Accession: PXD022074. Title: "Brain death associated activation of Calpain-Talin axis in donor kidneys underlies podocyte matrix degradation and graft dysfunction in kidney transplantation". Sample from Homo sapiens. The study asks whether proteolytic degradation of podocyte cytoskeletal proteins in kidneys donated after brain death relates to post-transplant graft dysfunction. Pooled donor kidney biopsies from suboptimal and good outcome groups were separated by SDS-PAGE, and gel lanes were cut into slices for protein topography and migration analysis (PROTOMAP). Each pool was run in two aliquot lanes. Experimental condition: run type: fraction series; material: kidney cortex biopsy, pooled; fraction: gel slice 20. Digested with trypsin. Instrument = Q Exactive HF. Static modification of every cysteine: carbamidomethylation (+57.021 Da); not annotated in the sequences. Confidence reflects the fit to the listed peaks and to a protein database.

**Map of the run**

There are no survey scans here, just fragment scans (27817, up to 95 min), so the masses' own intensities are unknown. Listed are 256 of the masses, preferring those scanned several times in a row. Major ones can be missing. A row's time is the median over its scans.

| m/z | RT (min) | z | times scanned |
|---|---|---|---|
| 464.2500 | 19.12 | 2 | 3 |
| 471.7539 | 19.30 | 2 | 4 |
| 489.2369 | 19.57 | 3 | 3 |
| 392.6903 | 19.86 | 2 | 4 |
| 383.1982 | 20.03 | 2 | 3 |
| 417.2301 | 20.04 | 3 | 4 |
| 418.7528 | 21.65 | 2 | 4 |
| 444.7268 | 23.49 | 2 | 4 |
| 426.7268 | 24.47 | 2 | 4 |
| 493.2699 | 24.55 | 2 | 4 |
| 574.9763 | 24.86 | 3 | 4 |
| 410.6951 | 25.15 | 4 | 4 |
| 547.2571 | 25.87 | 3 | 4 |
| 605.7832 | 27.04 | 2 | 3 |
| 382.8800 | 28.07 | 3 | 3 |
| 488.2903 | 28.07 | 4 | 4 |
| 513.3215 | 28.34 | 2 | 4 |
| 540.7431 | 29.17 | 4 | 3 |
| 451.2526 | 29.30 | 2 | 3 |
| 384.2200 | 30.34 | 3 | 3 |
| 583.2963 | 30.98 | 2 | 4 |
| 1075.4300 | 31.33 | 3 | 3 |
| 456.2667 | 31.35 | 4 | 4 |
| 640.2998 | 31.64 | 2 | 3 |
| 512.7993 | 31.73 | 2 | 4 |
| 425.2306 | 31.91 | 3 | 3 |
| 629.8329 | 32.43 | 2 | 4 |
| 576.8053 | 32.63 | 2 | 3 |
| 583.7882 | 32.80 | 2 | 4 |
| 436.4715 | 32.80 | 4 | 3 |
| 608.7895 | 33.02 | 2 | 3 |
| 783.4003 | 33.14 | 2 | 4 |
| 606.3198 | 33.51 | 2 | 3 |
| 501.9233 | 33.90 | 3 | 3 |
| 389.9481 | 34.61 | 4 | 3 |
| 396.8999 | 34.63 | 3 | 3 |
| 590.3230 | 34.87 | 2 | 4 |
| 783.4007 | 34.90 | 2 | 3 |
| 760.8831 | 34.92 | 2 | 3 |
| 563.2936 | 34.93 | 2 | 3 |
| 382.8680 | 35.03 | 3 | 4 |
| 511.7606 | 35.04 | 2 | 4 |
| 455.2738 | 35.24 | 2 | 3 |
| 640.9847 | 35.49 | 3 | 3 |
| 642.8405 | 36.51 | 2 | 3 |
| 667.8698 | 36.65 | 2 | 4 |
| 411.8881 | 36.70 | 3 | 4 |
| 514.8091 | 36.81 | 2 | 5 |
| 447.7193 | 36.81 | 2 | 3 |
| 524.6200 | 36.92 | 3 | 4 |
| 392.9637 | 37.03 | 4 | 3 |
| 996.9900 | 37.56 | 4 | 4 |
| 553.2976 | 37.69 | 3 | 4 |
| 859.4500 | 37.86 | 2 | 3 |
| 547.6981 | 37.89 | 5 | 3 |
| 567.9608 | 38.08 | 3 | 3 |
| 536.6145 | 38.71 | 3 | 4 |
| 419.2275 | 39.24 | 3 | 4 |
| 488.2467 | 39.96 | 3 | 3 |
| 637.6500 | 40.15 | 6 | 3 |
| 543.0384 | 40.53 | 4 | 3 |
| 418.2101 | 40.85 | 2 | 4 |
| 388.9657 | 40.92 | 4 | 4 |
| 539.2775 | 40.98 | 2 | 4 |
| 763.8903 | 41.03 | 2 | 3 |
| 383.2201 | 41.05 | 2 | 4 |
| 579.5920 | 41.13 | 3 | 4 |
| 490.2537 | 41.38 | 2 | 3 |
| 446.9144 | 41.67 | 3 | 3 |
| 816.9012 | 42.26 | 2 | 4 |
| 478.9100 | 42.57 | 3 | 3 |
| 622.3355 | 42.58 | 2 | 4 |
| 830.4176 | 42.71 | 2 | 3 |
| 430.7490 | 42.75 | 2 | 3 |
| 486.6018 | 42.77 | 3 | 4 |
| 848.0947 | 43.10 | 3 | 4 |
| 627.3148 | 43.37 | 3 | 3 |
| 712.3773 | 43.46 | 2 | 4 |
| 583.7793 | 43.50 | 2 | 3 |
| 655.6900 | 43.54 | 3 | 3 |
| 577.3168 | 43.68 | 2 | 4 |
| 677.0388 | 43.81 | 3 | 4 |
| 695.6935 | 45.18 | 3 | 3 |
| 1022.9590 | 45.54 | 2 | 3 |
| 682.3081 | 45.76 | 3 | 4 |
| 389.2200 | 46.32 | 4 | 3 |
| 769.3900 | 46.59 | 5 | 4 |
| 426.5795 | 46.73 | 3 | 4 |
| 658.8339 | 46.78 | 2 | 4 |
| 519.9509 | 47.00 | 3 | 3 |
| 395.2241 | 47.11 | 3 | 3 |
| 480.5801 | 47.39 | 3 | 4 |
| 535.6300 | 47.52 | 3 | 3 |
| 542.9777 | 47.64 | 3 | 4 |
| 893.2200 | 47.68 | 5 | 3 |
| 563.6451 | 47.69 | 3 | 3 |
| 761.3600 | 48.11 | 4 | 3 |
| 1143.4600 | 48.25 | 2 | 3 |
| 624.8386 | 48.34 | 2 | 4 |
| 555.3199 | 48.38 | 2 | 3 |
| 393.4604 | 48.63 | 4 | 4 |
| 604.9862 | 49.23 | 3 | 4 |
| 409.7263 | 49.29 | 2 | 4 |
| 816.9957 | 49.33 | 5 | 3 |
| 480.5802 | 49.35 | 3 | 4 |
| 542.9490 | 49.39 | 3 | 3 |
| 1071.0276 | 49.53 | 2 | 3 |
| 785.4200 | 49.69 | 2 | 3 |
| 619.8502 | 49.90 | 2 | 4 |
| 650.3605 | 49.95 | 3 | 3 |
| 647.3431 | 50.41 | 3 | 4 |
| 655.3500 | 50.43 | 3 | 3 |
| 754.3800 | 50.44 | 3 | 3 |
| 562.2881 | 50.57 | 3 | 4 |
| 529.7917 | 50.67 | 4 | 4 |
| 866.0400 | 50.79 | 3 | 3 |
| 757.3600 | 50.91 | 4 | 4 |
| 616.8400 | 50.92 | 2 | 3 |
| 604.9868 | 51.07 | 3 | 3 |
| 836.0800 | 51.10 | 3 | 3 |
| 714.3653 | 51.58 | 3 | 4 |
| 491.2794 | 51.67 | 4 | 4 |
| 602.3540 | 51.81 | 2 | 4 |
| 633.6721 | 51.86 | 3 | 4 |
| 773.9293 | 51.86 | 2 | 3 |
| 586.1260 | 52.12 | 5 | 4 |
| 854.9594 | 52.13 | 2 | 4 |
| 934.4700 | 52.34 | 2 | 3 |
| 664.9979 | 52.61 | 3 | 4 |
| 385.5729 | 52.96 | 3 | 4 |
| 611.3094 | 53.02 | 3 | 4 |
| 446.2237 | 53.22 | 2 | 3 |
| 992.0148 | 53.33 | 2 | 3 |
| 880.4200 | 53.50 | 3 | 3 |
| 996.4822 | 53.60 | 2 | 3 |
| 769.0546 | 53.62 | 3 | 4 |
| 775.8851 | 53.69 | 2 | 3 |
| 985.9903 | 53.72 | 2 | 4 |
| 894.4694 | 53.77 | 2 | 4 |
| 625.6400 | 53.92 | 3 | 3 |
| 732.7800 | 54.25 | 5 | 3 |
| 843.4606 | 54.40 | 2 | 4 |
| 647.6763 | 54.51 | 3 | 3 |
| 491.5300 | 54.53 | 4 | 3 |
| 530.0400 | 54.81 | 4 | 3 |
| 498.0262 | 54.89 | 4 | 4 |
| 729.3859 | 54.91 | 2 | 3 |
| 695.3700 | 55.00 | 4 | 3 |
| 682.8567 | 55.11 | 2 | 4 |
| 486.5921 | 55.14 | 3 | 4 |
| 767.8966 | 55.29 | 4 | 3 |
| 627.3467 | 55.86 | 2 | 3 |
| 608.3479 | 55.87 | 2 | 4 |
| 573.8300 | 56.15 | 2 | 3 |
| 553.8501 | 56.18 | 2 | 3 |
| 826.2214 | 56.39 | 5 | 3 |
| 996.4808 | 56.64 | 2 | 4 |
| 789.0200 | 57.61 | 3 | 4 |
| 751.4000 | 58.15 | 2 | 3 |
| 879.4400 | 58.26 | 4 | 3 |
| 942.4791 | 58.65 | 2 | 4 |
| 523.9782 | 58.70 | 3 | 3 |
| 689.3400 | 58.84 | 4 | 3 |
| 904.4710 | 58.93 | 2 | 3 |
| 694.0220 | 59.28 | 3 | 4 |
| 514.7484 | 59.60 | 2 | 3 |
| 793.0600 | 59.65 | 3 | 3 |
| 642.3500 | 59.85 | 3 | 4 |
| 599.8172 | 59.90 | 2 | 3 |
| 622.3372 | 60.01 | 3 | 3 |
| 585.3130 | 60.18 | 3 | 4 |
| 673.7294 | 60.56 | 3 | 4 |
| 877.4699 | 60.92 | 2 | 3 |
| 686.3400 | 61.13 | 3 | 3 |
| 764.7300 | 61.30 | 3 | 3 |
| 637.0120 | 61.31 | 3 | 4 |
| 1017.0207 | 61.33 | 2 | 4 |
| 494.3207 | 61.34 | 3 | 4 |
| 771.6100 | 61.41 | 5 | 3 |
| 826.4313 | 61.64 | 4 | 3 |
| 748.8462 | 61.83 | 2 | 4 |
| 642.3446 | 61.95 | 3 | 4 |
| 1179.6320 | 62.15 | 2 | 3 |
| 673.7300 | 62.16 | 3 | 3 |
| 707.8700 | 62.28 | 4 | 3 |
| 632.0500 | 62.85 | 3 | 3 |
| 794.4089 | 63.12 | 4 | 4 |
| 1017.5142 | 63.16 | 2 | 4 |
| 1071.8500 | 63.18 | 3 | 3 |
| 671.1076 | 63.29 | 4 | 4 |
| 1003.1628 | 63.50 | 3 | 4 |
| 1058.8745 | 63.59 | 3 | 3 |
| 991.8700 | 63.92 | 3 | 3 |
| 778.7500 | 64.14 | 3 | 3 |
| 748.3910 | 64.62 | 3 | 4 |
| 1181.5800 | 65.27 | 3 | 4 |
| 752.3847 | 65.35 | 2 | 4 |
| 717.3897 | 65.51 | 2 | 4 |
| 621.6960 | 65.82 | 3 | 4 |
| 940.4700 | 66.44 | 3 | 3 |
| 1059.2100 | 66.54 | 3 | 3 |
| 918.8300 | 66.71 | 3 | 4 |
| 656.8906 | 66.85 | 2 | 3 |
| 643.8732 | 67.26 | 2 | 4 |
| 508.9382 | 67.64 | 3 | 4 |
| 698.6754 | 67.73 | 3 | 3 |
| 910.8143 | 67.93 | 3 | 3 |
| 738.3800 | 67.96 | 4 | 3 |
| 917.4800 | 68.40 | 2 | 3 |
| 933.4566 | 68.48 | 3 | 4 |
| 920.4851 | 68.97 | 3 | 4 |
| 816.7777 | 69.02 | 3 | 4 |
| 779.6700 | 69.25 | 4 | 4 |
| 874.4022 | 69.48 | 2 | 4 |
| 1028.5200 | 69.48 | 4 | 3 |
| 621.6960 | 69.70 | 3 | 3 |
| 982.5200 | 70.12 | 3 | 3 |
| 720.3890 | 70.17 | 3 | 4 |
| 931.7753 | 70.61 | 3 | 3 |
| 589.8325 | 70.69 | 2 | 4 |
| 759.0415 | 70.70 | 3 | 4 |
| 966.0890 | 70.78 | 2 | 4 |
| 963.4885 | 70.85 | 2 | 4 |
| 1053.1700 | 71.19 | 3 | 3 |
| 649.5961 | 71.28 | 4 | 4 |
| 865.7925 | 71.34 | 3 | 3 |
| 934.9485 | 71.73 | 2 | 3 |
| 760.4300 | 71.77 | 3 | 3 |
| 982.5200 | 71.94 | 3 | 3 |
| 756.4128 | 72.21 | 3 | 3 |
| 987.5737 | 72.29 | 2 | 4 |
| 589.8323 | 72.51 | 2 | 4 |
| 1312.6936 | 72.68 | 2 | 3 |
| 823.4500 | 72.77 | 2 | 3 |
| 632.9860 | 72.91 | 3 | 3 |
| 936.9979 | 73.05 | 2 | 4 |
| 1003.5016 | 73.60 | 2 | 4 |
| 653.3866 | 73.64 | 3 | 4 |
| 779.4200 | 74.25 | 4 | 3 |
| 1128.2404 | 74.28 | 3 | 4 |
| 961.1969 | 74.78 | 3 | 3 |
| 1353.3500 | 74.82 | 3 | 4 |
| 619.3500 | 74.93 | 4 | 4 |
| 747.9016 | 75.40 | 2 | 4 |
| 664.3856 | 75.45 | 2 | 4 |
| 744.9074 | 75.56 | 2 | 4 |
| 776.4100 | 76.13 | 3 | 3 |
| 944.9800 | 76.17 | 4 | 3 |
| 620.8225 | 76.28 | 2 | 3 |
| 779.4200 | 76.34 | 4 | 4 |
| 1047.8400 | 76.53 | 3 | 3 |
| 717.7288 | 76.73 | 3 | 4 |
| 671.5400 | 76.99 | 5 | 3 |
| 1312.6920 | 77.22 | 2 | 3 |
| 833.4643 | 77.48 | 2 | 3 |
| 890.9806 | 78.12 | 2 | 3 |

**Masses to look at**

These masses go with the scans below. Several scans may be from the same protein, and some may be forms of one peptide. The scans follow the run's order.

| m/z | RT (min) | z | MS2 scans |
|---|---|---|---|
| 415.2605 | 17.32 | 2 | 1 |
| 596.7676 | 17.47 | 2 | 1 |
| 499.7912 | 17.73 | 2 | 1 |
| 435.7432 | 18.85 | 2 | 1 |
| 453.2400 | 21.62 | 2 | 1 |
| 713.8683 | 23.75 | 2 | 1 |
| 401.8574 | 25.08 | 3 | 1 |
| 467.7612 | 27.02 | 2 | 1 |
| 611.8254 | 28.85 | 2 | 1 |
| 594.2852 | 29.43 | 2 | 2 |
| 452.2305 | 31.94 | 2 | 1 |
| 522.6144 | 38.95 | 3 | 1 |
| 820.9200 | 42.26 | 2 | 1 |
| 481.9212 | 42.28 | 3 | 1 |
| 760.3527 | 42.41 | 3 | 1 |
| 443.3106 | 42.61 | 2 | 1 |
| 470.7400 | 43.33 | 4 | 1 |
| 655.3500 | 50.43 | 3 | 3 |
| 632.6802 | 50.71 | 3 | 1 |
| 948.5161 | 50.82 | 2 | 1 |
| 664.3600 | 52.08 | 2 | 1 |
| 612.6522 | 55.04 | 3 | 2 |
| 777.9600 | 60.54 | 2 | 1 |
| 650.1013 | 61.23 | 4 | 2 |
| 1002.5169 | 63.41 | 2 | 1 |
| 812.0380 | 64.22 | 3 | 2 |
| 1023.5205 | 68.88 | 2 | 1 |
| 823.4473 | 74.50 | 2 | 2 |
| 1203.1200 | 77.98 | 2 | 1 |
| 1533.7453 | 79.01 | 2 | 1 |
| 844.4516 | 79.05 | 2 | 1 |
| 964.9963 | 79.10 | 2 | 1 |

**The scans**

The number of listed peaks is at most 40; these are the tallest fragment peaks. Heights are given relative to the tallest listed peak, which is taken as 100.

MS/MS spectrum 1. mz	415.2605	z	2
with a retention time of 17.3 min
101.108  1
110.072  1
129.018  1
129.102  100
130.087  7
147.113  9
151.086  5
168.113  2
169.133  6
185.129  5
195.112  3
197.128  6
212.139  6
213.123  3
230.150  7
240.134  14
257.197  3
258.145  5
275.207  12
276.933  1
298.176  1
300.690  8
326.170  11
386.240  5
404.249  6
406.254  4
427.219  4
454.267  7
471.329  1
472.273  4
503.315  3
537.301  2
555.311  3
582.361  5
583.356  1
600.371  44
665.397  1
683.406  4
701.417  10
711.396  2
Putative IDs:
- KTPVEKK (near certain, 99%)
Source protein: Ras-related protein Rap-1A (RAP1A, P62834)
Peaks accounted for: [(129.102, "y1-H2O+"), (600.371, "y5+"), (240.134, "internal EK-H2O"), (275.207, "y2+"), (326.170, "internal PVE"), (701.417, "y6+"), (147.113, "y1+"), (300.690, "y5++"), (230.150, "b2+"), (454.267, "internal PVEK"), (130.087, "y1-NH3+"), (404.249, "y3+"), (212.139, "b2-H2O+"), (197.128, "internal PV"), (169.133, "internal PV-CO"), (258.145, "internal EK"), (386.240, "y3-H2O+"), (582.361, "y5-H2O+"), (427.219, "internal TPVE"), (406.254, "p-H2O++"), (683.406, "b6+"), (503.315, "y4+"), (213.123, "b2-NH3+"), (555.311, "b5+"), (257.197, "y2-H2O+"), (537.301, "b5-H2O+"), (101.108, "a1+"), (665.397, "b6-H2O+"), (298.176, "internal TPV")]

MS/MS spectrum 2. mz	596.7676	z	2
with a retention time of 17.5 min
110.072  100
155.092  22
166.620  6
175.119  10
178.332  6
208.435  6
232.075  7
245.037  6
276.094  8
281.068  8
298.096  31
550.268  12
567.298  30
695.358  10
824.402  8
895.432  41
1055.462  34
Putative IDs:
- HCAEQPSHAR (near certain, 99%)
Source protein: UNC5C-like protein (UNC5CL, Q8IV45)
Peaks accounted for: [(110.072, "imm. H"), (895.432, "y8+"), (1055.462, "y9+"), (298.096, "b2+"), (567.298, "y5+"), (550.268, "y5-NH3+"), (175.119, "y1+"), (695.358, "y6+"), (824.402, "y7+"), (232.075, "internal CA")]

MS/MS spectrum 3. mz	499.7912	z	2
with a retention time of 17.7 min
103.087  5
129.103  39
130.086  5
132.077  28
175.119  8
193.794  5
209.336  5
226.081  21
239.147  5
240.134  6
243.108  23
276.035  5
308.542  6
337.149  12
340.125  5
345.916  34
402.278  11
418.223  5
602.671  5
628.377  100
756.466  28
Putative IDs:
- NQKPEVRK (very likely, 90%)
Source protein: Large ribosomal subunit protein eL24 (RPL24, P83731)
Peaks accounted for: [(628.377, "y5+"), (129.103, "y1-H2O+"), (756.466, "y6+"), (243.108, "b2+"), (226.081, "b2-NH3+"), (402.278, "y3+"), (418.223, "b7-NH3++"), (130.086, "y1-NH3+")]

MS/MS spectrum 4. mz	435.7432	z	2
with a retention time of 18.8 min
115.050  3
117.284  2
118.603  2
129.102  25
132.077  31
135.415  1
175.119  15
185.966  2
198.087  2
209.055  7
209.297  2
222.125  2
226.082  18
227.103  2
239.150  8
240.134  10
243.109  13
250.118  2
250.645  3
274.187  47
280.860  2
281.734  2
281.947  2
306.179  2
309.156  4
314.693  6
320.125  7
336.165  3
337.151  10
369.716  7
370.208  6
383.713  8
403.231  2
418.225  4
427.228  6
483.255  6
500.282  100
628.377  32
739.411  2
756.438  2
Compared with scan 3, this peptide measures about 128.10 Da lighter. Recurring here: scan 3's b2+. Moved by the same mass: that scan's y3+ to 274.187 (y2+ here), y5+ to 500.282 (y4+ here), y6+ to 628.377 (y5+ here).
Putative IDs:
- NQKPEVR (near certain, 99%)
Source protein: Large ribosomal subunit protein eL24 (RPL24, P83731)
Peaks accounted for: [(500.282, "y4+"), (274.187, "y2+"), (628.377, "y5+"), (226.082, "b2-NH3+"), (175.119, "y1+"), (243.109, "b2+"), (369.716, "y6-H2O++"), (427.228, "p-NH3++"), (314.693, "y5++"), (370.208, "y6-NH3++"), (483.255, "y4-NH3+"), (250.645, "y4++"), (306.179, "y5-NH3++"), (227.103, "internal PE"), (756.438, "y6+"), (403.231, "y3+"), (739.411, "y6-NH3+")]

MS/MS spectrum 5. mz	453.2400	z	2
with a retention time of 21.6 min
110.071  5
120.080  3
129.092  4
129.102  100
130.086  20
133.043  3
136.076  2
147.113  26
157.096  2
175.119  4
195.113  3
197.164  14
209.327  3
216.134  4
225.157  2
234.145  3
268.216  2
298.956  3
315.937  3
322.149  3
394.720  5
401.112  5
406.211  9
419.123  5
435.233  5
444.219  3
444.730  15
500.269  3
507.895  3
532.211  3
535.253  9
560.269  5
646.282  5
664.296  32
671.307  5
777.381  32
Putative IDs:
- KIEECVK (near certain, 99%)
Source protein: Large ribosomal subunit protein mL66 (MRPS18A, Q9NVS2)
Peaks accounted for: [(129.102, "y1-H2O+"), (777.381, "y6+"), (664.296, "y5+"), (147.113, "y1+"), (130.086, "y1-NH3+"), (444.730, "p-NH3++"), (535.253, "y4+"), (406.211, "y3+"), (646.282, "y5-H2O+"), (419.123, "internal EEC"), (401.112, "internal EEC-H2O"), (133.043, "imm. C(cam)"), (500.269, "b4+"), (225.157, "b2-NH3+")]

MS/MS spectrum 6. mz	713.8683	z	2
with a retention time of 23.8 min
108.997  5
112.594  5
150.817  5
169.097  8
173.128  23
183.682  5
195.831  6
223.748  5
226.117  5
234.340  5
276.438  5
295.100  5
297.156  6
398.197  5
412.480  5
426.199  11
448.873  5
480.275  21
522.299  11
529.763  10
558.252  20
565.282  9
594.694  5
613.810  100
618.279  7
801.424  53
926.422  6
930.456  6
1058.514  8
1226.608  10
Putative IDs:
- SIPAGAEPGEKGSAR (very likely, 90%)
Source protein: Jupiter microtubule associated homolog 2 (JPT2, Q9H910)
Peaks accounted for: [(613.810, "y13++"), (801.424, "y8+"), (173.128, "a2+"), (426.199, "internal PAGAE"), (529.763, "y11++"), (1226.608, "y13+"), (565.282, "y12++"), (1058.514, "y11+"), (169.097, "internal PA"), (297.156, "internal PAGA"), (930.456, "y9+"), (226.117, "internal PAG")]

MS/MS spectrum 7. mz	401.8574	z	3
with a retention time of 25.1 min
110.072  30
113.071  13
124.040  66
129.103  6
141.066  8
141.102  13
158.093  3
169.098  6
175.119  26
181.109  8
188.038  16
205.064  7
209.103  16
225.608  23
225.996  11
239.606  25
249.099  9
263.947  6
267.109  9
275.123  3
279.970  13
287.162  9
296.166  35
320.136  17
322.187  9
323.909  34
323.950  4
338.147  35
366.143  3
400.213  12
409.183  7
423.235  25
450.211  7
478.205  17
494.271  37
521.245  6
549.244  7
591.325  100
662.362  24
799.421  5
Putative IDs:
- GM(ox)AEHAPATFR (near certain, 99%)
Source protein: N-acetyltransferase 8 (NAT8, Q9UHE5) (or a close relative)
Peaks accounted for: [(591.325, "y5+"), (494.271, "y4+"), (338.147, "internal AEH"), (296.166, "y5++"), (110.072, "imm. H"), (175.119, "y1+"), (423.235, "y3+"), (662.362, "y6+"), (320.136, "internal AEH-H2O"), (478.205, "b5-CH4SO+"), (209.103, "internal HA"), (141.102, "internal AP-CO"), (400.213, "y7++"), (287.162, "y5-H2O++"), (322.187, "y2+"), (267.109, "internal EH"), (249.099, "internal EH-H2O"), (141.066, "b2-CH4SO+"), (181.109, "internal HA-CO"), (205.064, "b2+"), (549.244, "b6-CH4SO+"), (409.183, "internal AEHA"), (169.098, "internal AP"), (799.421, "y7+"), (158.093, "y1-NH3+")]

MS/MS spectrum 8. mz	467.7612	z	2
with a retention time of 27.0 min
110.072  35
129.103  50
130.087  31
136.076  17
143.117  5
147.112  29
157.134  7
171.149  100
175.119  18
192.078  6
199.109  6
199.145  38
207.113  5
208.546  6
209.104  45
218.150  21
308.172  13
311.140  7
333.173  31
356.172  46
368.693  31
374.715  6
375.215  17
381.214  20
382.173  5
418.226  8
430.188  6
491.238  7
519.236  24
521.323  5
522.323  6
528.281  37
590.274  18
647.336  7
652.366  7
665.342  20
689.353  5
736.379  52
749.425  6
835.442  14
Putative IDs:
- VVAHFYAK (near certain, 99%)
Source protein: U8 snoRNA-decapping enzyme (NUDT16, Q96DE0)
Peaks accounted for: [(171.149, "a2+"), (736.379, "y6+"), (129.103, "y1-H2O+"), (356.172, "internal AHF"), (209.104, "internal AH"), (199.145, "b2+"), (528.281, "y4+"), (110.072, "imm. H"), (130.087, "y1-NH3+"), (368.693, "y6++"), (333.173, "y5++"), (147.112, "y1+"), (519.236, "internal AHFY"), (218.150, "y2+"), (665.342, "y5+"), (381.214, "y3+"), (136.076, "imm. Y"), (835.442, "y7+"), (308.172, "internal VAH"), (418.226, "y7++"), (311.140, "internal FY"), (382.173, "internal FYA")]

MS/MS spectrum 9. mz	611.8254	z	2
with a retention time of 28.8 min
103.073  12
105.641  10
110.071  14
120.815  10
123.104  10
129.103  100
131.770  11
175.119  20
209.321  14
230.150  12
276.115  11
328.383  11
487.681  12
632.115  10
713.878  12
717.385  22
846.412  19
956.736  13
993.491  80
Putative IDs:
- KTKEEVGEFR (toss-up, 60%)
- TKFETEQALR (long shot, 20%)
- something unlisted (long shot, 20%)
Different peptides fit this precursor.
Source protein: Potassium channel subfamily K member 2 (KCNK2, O95069), if the peptide is right
Peaks accounted for, taking the likeliest candidate: [(993.491, "y8+"), (175.119, "y1+"), (230.150, "b2+")]

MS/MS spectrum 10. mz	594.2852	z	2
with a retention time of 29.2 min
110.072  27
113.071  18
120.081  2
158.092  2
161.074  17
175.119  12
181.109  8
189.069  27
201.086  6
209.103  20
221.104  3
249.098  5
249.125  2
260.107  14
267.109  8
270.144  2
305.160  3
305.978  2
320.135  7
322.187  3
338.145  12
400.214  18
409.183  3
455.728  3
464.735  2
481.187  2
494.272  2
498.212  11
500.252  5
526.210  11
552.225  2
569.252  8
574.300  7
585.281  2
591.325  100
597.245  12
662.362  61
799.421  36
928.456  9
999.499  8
Compared with scan 7, this peptide measures about 15.99 Da lighter. Shared peaks include scan 7's y1+, y2+, y4+, y5+, y6+, y7+ and y7++. Shifted by that mass: that scan's b2+ to 189.069.
Putative IDs:
- GMAEHAPATFR (near certain, 99%)
Source protein: N-acetyltransferase 8 (NAT8, Q9UHE5) (or a close relative)
Peaks accounted for: [(591.325, "y5+"), (662.362, "y6+"), (799.421, "y7+"), (110.072, "imm. H"), (189.069, "b2+"), (209.103, "internal HA"), (400.214, "y7++"), (161.074, "a2+"), (260.107, "b3+"), (597.245, "b6+"), (175.119, "y1+"), (338.145, "internal AEH"), (498.212, "a5+"), (526.210, "b5+"), (928.456, "y8+"), (569.252, "a6+"), (999.499, "y9+"), (267.109, "internal EH"), (181.109, "internal HA-CO"), (574.300, "y5-NH3+"), (320.135, "internal AEH-H2O"), (201.086, "internal AE"), (249.098, "internal EH-H2O"), (500.252, "y9++"), (455.728, "y8-H2O++"), (322.187, "y2+"), (305.160, "y2-NH3+"), (409.183, "internal AEHA"), (494.272, "y4+"), (120.081, "imm. F"), (270.144, "internal PAT"), (585.281, "p-H2O++"), (249.125, "internal TF"), (464.735, "y8++"), (158.092, "y1-NH3+")]

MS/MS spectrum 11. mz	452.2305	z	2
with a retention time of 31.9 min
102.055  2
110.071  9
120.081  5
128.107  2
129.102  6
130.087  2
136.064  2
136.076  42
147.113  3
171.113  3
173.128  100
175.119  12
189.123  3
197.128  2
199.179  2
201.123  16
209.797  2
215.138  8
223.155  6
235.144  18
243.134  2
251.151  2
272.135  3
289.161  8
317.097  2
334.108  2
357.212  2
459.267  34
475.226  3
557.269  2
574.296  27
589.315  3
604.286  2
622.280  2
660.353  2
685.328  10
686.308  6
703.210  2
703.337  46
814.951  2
Putative IDs:
- SLEDGLNR (near certain, 99%)
Source protein: U8 snoRNA-decapping enzyme (NUDT16, Q96DE0) (or a close relative)
Peaks accounted for: [(173.128, "a2+"), (703.337, "y6+"), (459.267, "y4+"), (574.296, "y5+"), (201.123, "b2+"), (175.119, "y1+"), (685.328, "y6-H2O+"), (215.138, "internal LE-CO"), (289.161, "y2+"), (686.308, "y6-NH3+"), (272.135, "y2-NH3+"), (171.113, "internal GL"), (102.055, "imm. E"), (557.269, "y5-NH3+"), (243.134, "internal LE")]

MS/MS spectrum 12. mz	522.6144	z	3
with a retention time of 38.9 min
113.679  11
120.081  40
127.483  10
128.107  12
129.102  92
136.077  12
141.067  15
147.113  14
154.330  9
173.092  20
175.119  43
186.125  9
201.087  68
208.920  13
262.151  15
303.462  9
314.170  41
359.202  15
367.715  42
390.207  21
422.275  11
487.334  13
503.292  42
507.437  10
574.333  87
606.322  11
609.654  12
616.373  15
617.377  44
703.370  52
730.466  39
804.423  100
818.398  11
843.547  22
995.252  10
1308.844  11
Putative IDs:
- KSGKDFVTEALQSR (near certain, 99%)
Source protein: Phosphomevalonate kinase (PMVK, Q15126)
Peaks accounted for: [(804.423, "y7+"), (574.333, "y5+"), (703.370, "y6+"), (175.119, "y1+"), (503.292, "y4+"), (314.170, "internal EAL"), (120.081, "imm. F"), (390.207, "y3+"), (262.151, "y2+")]

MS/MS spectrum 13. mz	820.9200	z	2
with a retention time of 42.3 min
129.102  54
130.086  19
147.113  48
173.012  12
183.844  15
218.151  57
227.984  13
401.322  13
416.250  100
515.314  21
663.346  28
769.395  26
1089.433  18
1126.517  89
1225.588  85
Putative IDs:
- LSDGSAYRFEVPTAK (very likely, 90%)
Source protein: COMM domain-containing protein 5 (COMMD5, Q9GZQ3)
Peaks accounted for: [(416.250, "y4+"), (1126.517, "b10+"), (1225.588, "b11+"), (218.151, "y2+"), (129.102, "y1-H2O+"), (147.113, "y1+"), (663.346, "y12++"), (515.314, "y5+"), (130.086, "y1-NH3+")]

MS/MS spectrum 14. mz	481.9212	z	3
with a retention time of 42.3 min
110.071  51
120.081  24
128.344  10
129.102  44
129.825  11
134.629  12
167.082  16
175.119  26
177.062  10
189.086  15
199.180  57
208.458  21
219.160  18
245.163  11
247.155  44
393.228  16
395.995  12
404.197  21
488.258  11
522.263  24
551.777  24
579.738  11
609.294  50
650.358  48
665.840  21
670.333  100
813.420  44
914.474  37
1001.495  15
Putative IDs:
- LLDTSTYKEAFR (near certain, 99%)
Source protein: Phosphomevalonate kinase (PMVK, Q15126)
Peaks accounted for: [(199.180, "a2+"), (609.294, "y10++"), (650.358, "y5+"), (813.420, "y6+"), (914.474, "y7+"), (175.119, "y1+"), (120.081, "imm. F"), (522.263, "y4+"), (551.777, "y9++"), (665.840, "y11++"), (393.228, "y3+"), (189.086, "internal TS"), (1001.495, "y8+")]

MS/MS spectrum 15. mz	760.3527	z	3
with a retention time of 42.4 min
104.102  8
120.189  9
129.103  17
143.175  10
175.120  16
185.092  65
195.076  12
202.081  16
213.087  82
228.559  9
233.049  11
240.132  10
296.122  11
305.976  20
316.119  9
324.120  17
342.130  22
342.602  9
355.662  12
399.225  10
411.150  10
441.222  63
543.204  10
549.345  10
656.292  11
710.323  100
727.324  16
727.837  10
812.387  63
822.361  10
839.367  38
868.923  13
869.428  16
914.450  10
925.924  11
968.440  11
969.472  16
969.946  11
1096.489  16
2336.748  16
Putative IDs:
- (+26)-EGESNLGLDLEEKEPGDHER (very likely, 85%)
- something unlisted (long shot, 15%)
Source protein: Small integral membrane protein 24 (SMIM24, O75264)
Peaks accounted for: [(710.323, "y6+"), (213.087, "b2+"), (185.092, "a2+"), (812.387, "y14++"), (441.222, "y3+"), (839.367, "y7+"), (342.130, "b3+"), (324.120, "b3-H2O+"), (727.324, "y12++"), (969.472, "y17++"), (175.120, "y1+"), (869.428, "y15++ iso1"), (202.081, "internal SN"), (1096.489, "y9+"), (868.923, "y15++"), (195.076, "b2-H2O+"), (355.662, "y6++"), (656.292, "b6+"), (543.204, "b5+"), (399.225, "internal LGLD"), (411.150, "b4-H2O+")]

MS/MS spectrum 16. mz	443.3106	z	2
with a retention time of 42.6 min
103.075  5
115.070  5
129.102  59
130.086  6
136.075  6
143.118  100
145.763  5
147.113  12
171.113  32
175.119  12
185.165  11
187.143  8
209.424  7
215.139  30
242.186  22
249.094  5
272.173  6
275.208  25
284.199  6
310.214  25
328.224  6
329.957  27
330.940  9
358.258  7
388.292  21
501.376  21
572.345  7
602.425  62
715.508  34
Putative IDs:
- GLLTILKK (near certain, 99%)
Source protein: ADP-ribosylation factor-like protein 2 (ARL2, P36404)
Peaks accounted for: [(143.118, "a2+"), (602.425, "y5+"), (129.102, "y1-H2O+"), (715.508, "y6+"), (171.113, "b2+"), (215.139, "internal LT"), (310.214, "internal LLT-H2O"), (275.208, "y2+"), (242.186, "internal LK"), (501.376, "y4+"), (388.292, "y3+"), (147.113, "y1+"), (187.143, "internal LT-CO"), (358.258, "y6++"), (284.199, "b3+"), (130.086, "y1-NH3+"), (328.224, "internal LLT")]

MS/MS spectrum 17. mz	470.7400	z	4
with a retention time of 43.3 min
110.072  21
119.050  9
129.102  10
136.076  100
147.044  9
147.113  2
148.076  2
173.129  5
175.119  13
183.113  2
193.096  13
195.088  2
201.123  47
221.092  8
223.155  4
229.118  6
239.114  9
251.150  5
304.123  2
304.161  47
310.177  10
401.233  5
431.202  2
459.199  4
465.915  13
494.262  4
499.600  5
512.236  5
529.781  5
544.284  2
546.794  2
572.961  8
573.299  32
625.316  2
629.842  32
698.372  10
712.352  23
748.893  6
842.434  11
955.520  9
Putative IDs:
- YGYTHLSAGELLRDER (near certain, 99%)
Source protein: UMP-CMP kinase (CMPK1, P30085)
Peaks accounted for: [(136.076, "imm. Y"), (304.161, "y2+"), (201.123, "internal LS"), (573.299, "y10++"), (629.842, "y11++"), (110.072, "imm. H"), (465.915, "y12+++"), (175.119, "y1+"), (193.096, "a2+"), (698.372, "y12++"), (239.114, "internal TH"), (572.961, "y15+++"), (221.092, "b2+"), (748.893, "y13++"), (499.600, "y13+++"), (401.233, "y6++"), (173.129, "internal LS-CO"), (251.150, "internal HL"), (529.781, "y9++"), (223.155, "internal HL-CO"), (494.262, "y8++"), (459.199, "internal GYTH"), (183.113, "internal LS-H2O")]

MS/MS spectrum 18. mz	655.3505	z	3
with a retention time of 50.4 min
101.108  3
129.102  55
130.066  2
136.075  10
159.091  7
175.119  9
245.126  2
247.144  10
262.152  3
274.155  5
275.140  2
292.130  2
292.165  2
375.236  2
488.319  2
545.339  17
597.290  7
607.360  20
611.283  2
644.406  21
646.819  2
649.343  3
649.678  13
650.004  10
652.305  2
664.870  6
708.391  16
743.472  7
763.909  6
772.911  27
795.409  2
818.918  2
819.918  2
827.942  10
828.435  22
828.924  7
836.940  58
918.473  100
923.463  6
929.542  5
Putative IDs:
- KYQESDRQWVVGLLSR (near certain, 99%)
Source protein: N-acetyltransferase 8 (NAT8, Q9UHE5)
Peaks accounted for: [(918.473, "y15++"), (836.940, "y14++"), (772.911, "y13++"), (828.435, "y14-NH3++"), (644.406, "y6+"), (607.360, "y10++"), (545.339, "y5+"), (708.391, "y12++"), (649.678, "p-NH3+++"), (827.942, "y14-H2O++"), (136.075, "imm. Y"), (175.119, "y1+"), (159.091, "imm. W"), (743.472, "y7+"), (664.870, "y11++"), (763.909, "y13-H2O++"), (929.542, "y8+"), (274.155, "b2-H2O+"), (101.108, "a1+"), (649.343, "p-H2O+++"), (262.152, "y2+"), (292.165, "b2+"), (488.319, "y4+"), (275.140, "b4++"), (611.283, "b9++"), (375.236, "y3+"), (795.409, "b13++"), (245.126, "y2-NH3+"), (292.130, "internal YQ"), (652.305, "b10-NH3++")]

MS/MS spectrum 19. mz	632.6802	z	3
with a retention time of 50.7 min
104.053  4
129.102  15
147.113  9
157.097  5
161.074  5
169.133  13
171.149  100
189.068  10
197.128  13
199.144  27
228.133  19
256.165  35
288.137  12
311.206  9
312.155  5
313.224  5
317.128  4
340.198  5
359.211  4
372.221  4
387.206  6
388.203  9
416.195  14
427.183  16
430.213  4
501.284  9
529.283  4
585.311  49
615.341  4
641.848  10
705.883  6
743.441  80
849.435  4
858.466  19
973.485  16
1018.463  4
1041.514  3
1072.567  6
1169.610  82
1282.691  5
Putative IDs:
- VVGMVGALPVDDPTLREK (near certain, 99%)
Source protein: N-acetyltransferase 8 (NAT8, Q9UHE5)
Peaks accounted for: [(171.149, "a2+"), (1169.610, "y10+"), (743.441, "y6+"), (585.311, "y10++"), (256.165, "b3+"), (199.144, "b2+"), (858.466, "y7+"), (228.133, "internal VGA"), (973.485, "y8+"), (427.183, "internal PVDD"), (129.102, "y1-H2O+"), (169.133, "internal PV-CO"), (197.128, "internal PV"), (288.137, "internal VGM"), (641.848, "y11++"), (189.068, "internal GM"), (147.113, "y1+"), (387.206, "b4+"), (1072.567, "y9+"), (705.883, "y13++"), (1282.691, "y11+"), (161.074, "internal GM-CO"), (312.155, "internal PVD"), (157.097, "internal VG"), (849.435, "y16++"), (359.211, "a4+"), (104.053, "imm. M"), (372.221, "y6++")]

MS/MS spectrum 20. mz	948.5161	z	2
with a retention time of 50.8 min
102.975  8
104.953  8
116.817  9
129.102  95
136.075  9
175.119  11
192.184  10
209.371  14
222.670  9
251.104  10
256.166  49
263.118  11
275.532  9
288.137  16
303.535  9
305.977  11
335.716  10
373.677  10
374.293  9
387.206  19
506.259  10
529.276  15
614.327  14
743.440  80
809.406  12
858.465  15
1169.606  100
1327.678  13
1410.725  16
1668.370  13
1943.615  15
Same neutral mass as scan 19, at another charge and at about the same time. Recurring here: scan 19's b3+, b4+, y6+, y7+ and y10+.
Putative IDs:
- VVGMVGALPVDDPTLREK (very likely, 90%)
Source protein: N-acetyltransferase 8 (NAT8, Q9UHE5)
Peaks accounted for: [(1169.606, "y10+"), (129.102, "y1-H2O+"), (743.440, "y6+"), (256.166, "b3+"), (387.206, "b4+"), (288.137, "internal VGM"), (858.465, "y7+"), (614.327, "b7+")]

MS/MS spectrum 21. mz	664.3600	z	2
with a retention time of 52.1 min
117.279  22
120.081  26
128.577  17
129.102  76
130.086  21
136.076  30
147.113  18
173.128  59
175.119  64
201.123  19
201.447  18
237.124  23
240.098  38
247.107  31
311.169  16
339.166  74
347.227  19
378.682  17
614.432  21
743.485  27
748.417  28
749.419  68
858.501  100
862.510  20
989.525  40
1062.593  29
Putative IDs:
- (pyro)-QQVMDEVIKVR (very likely, 90%)
Source protein: Mitochondrial calcium uniporter regulator 1 (MCUR1, Q96AQ8)
Peaks accounted for: [(858.501, "y7+"), (339.166, "b3+"), (175.119, "y1+"), (240.098, "b2+"), (743.485, "y6+"), (614.432, "y5+"), (311.169, "a3+")]

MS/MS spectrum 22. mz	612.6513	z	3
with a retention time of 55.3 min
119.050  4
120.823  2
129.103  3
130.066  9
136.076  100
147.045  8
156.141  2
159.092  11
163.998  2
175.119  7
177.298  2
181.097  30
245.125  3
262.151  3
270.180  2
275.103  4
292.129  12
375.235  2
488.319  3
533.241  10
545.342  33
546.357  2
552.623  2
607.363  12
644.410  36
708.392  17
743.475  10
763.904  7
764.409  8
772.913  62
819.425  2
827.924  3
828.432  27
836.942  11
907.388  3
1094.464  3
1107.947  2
Relative to scan 18, the neutral mass is about 128.10 Da lighter. Recurring here: scan 18's y4+, y5+, y6+, y7+, y10++, y12++, y13++ and y14++.
Putative IDs:
- YQESDRQWVVGLLSR (near certain, 99%)
Source protein: N-acetyltransferase 8 (NAT8, Q9UHE5)
Peaks accounted for: [(136.076, "imm. Y"), (772.913, "y13++"), (644.410, "y6+"), (545.342, "y5+"), (828.432, "y14-NH3++"), (708.392, "y12++"), (607.363, "y10++"), (292.129, "b2+"), (159.092, "imm. W"), (836.942, "y14++"), (743.475, "y7+"), (764.409, "y13-H2O++ iso1"), (175.119, "y1+"), (763.904, "y13-H2O++"), (275.103, "b2-NH3+"), (262.151, "y2+"), (488.319, "y4+"), (907.388, "b7+"), (245.125, "y2-NH3+"), (375.235, "y3+"), (270.180, "internal VGL")]

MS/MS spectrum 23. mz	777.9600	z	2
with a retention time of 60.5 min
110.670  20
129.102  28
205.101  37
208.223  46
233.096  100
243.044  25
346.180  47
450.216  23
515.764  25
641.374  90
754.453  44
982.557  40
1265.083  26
Putative IDs:
- TMLLLDILPSRGPK isolated at M+1 (very likely, 90%)
Source protein: Death domain-containing protein CRADD (CRADD, P78560)
Peaks accounted for: [(233.096, "b2+"), (641.374, "y6+"), (346.180, "b3+"), (754.453, "y7+"), (982.557, "y9+"), (205.101, "a2+"), (129.102, "y1-H2O+")]

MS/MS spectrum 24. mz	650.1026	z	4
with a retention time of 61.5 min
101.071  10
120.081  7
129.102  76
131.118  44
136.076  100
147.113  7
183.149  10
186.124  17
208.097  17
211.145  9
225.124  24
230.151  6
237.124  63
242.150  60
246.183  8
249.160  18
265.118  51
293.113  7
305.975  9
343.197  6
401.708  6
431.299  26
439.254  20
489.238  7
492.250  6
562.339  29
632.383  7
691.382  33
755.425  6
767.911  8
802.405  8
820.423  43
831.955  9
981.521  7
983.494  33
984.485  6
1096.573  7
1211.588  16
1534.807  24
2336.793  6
Putative IDs:
- IQTYLQSTKPIIDLYEEMGKVK (near certain, 99%)
Source protein: UMP-CMP kinase (CMPK1, P30085)
Peaks accounted for: [(136.076, "imm. Y"), (129.102, "y1-H2O+"), (237.124, "internal TY-CO"), (242.150, "b2+"), (265.118, "internal TY"), (820.423, "y7+"), (691.382, "y6+"), (983.494, "y8+"), (562.339, "y5+"), (431.299, "y4+"), (225.124, "b2-NH3+"), (1534.807, "y13+"), (439.254, "internal PIID"), (186.124, "internal GK"), (1211.588, "y10+"), (101.071, "imm. Q"), (183.149, "internal PI-CO"), (211.145, "internal PI"), (831.955, "y14++"), (767.911, "y13++"), (802.405, "y7-H2O+"), (246.183, "y2+"), (147.113, "y1+"), (1096.573, "y9+"), (981.521, "y17-NH3++"), (489.238, "b4-NH3+"), (293.113, "internal YE"), (343.197, "b3+"), (230.151, "internal TK"), (492.250, "y8++"), (401.708, "y7-H2O++")]

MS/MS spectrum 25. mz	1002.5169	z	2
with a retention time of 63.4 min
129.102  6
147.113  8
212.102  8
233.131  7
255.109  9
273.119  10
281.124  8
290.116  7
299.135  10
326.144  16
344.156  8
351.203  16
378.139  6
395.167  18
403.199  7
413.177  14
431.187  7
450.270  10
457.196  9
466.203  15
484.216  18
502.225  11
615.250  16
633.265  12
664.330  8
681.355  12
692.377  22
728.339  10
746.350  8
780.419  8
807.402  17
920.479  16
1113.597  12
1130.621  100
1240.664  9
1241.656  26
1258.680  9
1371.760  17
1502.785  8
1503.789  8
Putative IDs:
- AGGSASAMLQPLLDNQVGFK (near certain, 99%)
Source protein: Proteasome subunit beta type-1 (PSMB1, P20618)
Peaks accounted for: [(1130.621, "y10+"), (1241.656, "y11-NH3+"), (692.377, "y6+"), (484.216, "b7-H2O+"), (1371.760, "y12+"), (807.402, "y7+"), (615.250, "b8-H2O+"), (351.203, "y3+"), (920.479, "y8+"), (326.144, "b5-H2O+"), (413.177, "b6-H2O+"), (1113.597, "y10-NH3+"), (633.265, "b8+"), (681.355, "internal PLLDNQ"), (502.225, "b7+"), (450.270, "y4+"), (728.339, "b9-H2O+"), (273.119, "b4+"), (255.109, "b4-H2O+"), (1258.680, "y11+"), (1240.664, "y11-H2O+"), (746.350, "b9+"), (147.113, "y1+"), (344.156, "b5+"), (431.187, "b6+"), (403.199, "internal SAML"), (290.116, "internal SAM"), (129.102, "y1-H2O+")]

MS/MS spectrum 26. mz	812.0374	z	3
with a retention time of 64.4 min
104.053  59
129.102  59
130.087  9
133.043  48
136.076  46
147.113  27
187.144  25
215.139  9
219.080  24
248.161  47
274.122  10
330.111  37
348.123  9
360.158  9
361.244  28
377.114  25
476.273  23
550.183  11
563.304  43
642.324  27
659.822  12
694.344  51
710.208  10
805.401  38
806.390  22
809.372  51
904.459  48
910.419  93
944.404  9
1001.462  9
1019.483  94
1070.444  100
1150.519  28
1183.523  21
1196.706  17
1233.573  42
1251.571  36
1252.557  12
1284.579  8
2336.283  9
Putative IDs:
- KPWTEYVDMTLCTDMSDITK (near certain, 99%)
Source protein: N-acetyltransferase 8 (NAT8, Q9UHE5)
Peaks accounted for: [(1070.444, "y9+"), (1019.483, "b8+"), (910.419, "y8+"), (104.053, "imm. M"), (129.102, "y1-H2O+"), (809.372, "y7+"), (694.344, "y6+"), (133.043, "imm. C(cam)"), (904.459, "b7+"), (248.161, "y2+"), (136.076, "imm. Y"), (563.304, "y5+"), (1233.573, "b10-H2O+"), (330.111, "internal DMT-H2O"), (1251.571, "b10+"), (361.244, "y3+"), (1150.519, "b9+"), (642.324, "b5+"), (147.113, "y1+"), (187.144, "internal TL-CO"), (377.114, "internal CTD"), (219.080, "internal MS"), (476.273, "y4+"), (1183.523, "y10+"), (274.122, "internal LC"), (130.087, "y1-NH3+"), (215.139, "internal TL"), (1001.462, "b8-H2O+"), (348.123, "internal DMT"), (1284.579, "y11+")]

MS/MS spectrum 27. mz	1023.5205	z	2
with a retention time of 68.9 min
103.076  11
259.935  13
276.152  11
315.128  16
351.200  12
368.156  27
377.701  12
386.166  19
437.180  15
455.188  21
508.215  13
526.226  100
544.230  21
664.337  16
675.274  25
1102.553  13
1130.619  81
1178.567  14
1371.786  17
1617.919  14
Putative IDs:
- (ac)-AGGSASAMLQPLLDNQVGFK (toss-up, 40%)
- something unlisted (toss-up, 60%)
Source protein: Proteasome subunit beta type-1 (PSMB1, P20618), if the peptide is right
Peaks accounted for: [(526.226, "b7-H2O+"), (1130.619, "y10+"), (368.156, "b5-H2O+"), (675.274, "b8+"), (455.188, "b6-H2O+"), (544.230, "b7+"), (386.166, "b5+"), (315.128, "b4+"), (351.200, "y3+")]

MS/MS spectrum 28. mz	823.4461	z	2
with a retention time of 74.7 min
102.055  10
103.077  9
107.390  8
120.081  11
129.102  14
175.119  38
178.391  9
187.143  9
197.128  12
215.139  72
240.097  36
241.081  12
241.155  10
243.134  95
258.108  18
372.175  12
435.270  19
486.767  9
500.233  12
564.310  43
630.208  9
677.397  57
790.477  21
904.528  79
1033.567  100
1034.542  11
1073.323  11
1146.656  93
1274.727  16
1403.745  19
Putative IDs:
- LEEQLENLIEFIR (near certain, 99%)
Source protein: Phosphomevalonate kinase (PMVK, Q15126)
Peaks accounted for: [(1033.567, "y8+"), (243.134, "b2+"), (1146.656, "y9+"), (904.528, "y7+"), (215.139, "a2+"), (677.397, "y5+"), (564.310, "y4+"), (175.119, "y1+"), (240.097, "internal EQ-H2O"), (790.477, "y6+"), (1403.745, "y11+"), (435.270, "y3+"), (258.108, "internal EQ"), (1274.727, "y10+"), (372.175, "b3+"), (500.233, "b4+"), (120.081, "imm. F"), (102.055, "imm. E")]

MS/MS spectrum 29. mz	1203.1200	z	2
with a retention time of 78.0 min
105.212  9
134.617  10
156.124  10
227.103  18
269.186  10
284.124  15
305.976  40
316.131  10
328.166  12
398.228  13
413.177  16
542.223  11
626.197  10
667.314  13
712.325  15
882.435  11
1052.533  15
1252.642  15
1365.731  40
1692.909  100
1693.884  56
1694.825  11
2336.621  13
Putative IDs:
- LGPEWEPMVLSLGLSQTDIYR isolated at M+1 (very likely, 90%)
Source protein: Death domain-containing protein CRADD (CRADD, P78560)
Peaks accounted for: [(1692.909, "y15+"), (1365.731, "y12+"), (227.103, "internal PE"), (413.177, "internal PEW"), (712.325, "b6+"), (284.124, "internal GPE"), (1052.533, "y9+"), (1252.642, "y11+"), (328.166, "internal PMV"), (542.223, "internal PEWE"), (882.435, "y7+")]

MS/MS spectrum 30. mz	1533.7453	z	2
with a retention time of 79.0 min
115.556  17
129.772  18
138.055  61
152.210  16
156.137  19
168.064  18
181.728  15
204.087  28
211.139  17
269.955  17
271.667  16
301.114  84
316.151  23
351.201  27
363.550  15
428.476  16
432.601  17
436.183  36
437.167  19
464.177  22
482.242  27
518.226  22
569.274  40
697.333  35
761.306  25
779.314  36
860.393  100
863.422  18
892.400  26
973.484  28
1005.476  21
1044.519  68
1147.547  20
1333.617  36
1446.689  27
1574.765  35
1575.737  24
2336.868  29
Putative IDs:
- DQGYSEVILDTGTIQLSAMALYQSMGFK (near certain, 99%)
Source protein: N-acetyltransferase 8 (NAT8, Q9UHE5)
Peaks accounted for: [(860.393, "y7+"), (301.114, "b3+"), (1044.519, "y9+"), (569.274, "y5+"), (1333.617, "y12+"), (436.183, "a4+"), (779.314, "b7+"), (697.333, "y6+"), (1574.765, "y14+"), (973.484, "y8+"), (482.242, "y4+"), (351.201, "y3+"), (1446.689, "y13+"), (892.400, "b8+"), (761.306, "b7-H2O+"), (316.151, "internal SEV"), (464.177, "b4+"), (1005.476, "b9+"), (437.167, "internal GYSE")]

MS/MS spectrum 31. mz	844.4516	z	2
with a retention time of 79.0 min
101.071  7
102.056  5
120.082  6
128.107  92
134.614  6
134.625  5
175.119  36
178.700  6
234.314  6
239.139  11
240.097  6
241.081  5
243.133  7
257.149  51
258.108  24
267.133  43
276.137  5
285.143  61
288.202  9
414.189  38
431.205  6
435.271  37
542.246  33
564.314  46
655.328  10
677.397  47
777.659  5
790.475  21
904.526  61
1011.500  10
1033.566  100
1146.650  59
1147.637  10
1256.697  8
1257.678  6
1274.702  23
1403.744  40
Compared with scan 28, this peptide measures about 42.01 Da heavier. Shared peaks include that scan's y4+, y5+, y6+, y7+, y8+, y9+, y10+ and y11+. Shifted by that mass: scan 28's b2+ to 285.143, b3+ to 414.189, b4+ to 542.246.
Putative IDs:
- (ac)-LEEQLENLIEFIR (likely, 80%)
- something unlisted (long shot, 20%)
Source protein: Phosphomevalonate kinase (PMVK, Q15126), if the peptide is right
Peaks accounted for: [(1033.566, "y8+"), (128.107, "a1+"), (285.143, "b2+"), (904.526, "y7+"), (1146.650, "y9+"), (257.149, "a2+"), (677.397, "y5+"), (564.314, "y4+"), (267.133, "b2-H2O+"), (1403.744, "y11+"), (414.189, "b3+"), (435.271, "y3+"), (175.119, "y1+"), (542.246, "b4+"), (258.108, "internal EQ"), (1274.702, "y10+"), (790.475, "y6+"), (1011.500, "b8+"), (655.328, "b5+"), (288.202, "y2+"), (1256.697, "y10-H2O+"), (243.133, "internal LE"), (101.071, "imm. Q"), (1257.678, "y10-NH3+"), (120.082, "imm. F"), (240.097, "internal EQ-H2O"), (102.056, "imm. E")]

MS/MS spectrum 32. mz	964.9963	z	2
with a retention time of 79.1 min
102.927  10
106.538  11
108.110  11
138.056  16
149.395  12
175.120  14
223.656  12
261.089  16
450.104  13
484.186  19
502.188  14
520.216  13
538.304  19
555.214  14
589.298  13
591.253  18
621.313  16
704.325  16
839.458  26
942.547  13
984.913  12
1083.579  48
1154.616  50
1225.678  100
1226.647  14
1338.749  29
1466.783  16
Putative IDs:
- (ac)-AM(ox)TTGAIAAMLSTILYSR (very likely, 85%)
- something unlisted (long shot, 15%)
Source protein: Proteasome subunit beta type-1 (PSMB1, P20618)
Peaks accounted for: [(1225.678, "y11+"), (1154.616, "y10+"), (1083.579, "y9+"), (1338.749, "y12+"), (839.458, "y7+"), (538.304, "y4+"), (591.253, "b6+"), (261.089, "b2+"), (704.325, "b7+"), (1466.783, "y14+"), (175.120, "y1+"), (502.188, "b5-H2O+"), (520.216, "b5+")]

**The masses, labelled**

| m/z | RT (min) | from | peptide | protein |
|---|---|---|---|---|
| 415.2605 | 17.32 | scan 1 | KTPVEKK | RAP1A |
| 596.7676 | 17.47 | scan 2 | HCAEQPSHAR | UNC5CL |
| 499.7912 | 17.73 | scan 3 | NQKPEVRK | RPL24 |
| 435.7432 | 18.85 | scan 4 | NQKPEVR | RPL24 |
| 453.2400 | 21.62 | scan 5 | KIEECVK | MRPS18A |
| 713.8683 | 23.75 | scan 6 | SIPAGAEPGEKGSAR | JPT2 |
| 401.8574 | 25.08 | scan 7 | GM(ox)AEHAPATFR | NAT8 (or a close relative) |
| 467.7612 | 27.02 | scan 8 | VVAHFYAK | NUDT16 |
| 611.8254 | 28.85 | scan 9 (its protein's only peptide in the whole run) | KTKEEVGEFR (uncertain) | KCNK2, if the peptide is right (rests on one peptide) |
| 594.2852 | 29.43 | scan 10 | GMAEHAPATFR | NAT8 (or a close relative) |
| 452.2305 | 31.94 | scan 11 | SLEDGLNR | NUDT16 (or a close relative) |
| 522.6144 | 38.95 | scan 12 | KSGKDFVTEALQSR | PMVK |
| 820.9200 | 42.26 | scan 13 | LSDGSAYRFEVPTAK | COMMD5 |
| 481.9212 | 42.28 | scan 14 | LLDTSTYKEAFR | PMVK |
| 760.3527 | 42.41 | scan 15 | (+26)-EGESNLGLDLEEKEPGDHER | SMIM24 |
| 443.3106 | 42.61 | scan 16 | GLLTILKK | ARL2 |
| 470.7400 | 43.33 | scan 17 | YGYTHLSAGELLRDER | CMPK1 |
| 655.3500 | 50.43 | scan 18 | KYQESDRQWVVGLLSR | NAT8 |
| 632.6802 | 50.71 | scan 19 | VVGMVGALPVDDPTLREK | NAT8 |
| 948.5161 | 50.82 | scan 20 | VVGMVGALPVDDPTLREK | NAT8 |
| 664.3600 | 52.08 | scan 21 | (pyro)-QQVMDEVIKVR | MCUR1 |
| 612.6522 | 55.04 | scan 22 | YQESDRQWVVGLLSR | NAT8 |
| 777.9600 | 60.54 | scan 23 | TMLLLDILPSRGPK isolated at M+1 | CRADD |
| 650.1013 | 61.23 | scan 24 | IQTYLQSTKPIIDLYEEMGKVK | CMPK1 |
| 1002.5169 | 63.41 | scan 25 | AGGSASAMLQPLLDNQVGFK | PSMB1 |
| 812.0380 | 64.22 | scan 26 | KPWTEYVDMTLCTDMSDITK | NAT8 |
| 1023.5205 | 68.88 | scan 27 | (ac)-AGGSASAMLQPLLDNQVGFK (only a guess) | PSMB1, if the peptide is right |
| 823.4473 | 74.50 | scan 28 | LEEQLENLIEFIR | PMVK |
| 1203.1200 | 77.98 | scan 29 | LGPEWEPMVLSLGLSQTDIYR isolated at M+1 | CRADD |
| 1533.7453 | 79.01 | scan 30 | DQGYSEVILDTGTIQLSAMALYQSMGFK | NAT8 |
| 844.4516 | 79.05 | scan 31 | (ac)-LEEQLENLIEFIR (uncertain) | PMVK, if the peptide is right |
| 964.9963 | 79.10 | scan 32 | (ac)-AM(ox)TTGAIAAMLSTILYSR | PSMB1 |

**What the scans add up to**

- Scans 3 and 4: 2 peptides of Large ribosomal subunit protein eL24 (RPL24, P83731). These scans cover residues 95-102 of its 157 residues.
- Scans 7, 10, 18, 19, 20, 22, 26 and 30: 6 peptides of N-acetyltransferase 8 (NAT8, Q9UHE5). These scans cover residues 8-34, 80-99, 118-135 and 167-194 of its 227 residues. 1 of the peptides could also come from a close relative.
- Scans 8 and 11: 2 peptides of U8 snoRNA-decapping enzyme (NUDT16, Q96DE0). These scans cover residues 68-75 and 106-113 of its 195 residues. 1 of the peptides could also come from a close relative.
- Scans 12, 14 and 28: 3 peptides of Phosphomevalonate kinase (PMVK, Q15126). These scans cover residues 19-32, 62-73 and 177-189 of its 192 residues. Scan 31 may belong here too.
- Scans 17 and 24: 2 peptides of UMP-CMP kinase (CMPK1, P30085). These scans cover residues 27-42 and 152-173 of its 196 residues.
- Scans 23 and 29: 2 peptides of Death domain-containing protein CRADD (CRADD, P78560). These scans cover residues 54-67 and 127-147 of its 199 residues.
- Scans 25 and 32: 2 peptides of Proteasome subunit beta type-1 (PSMB1, P20618). These scans cover residues 110-127 and 165-184 of its 241 residues. Scan 27 may belong here too.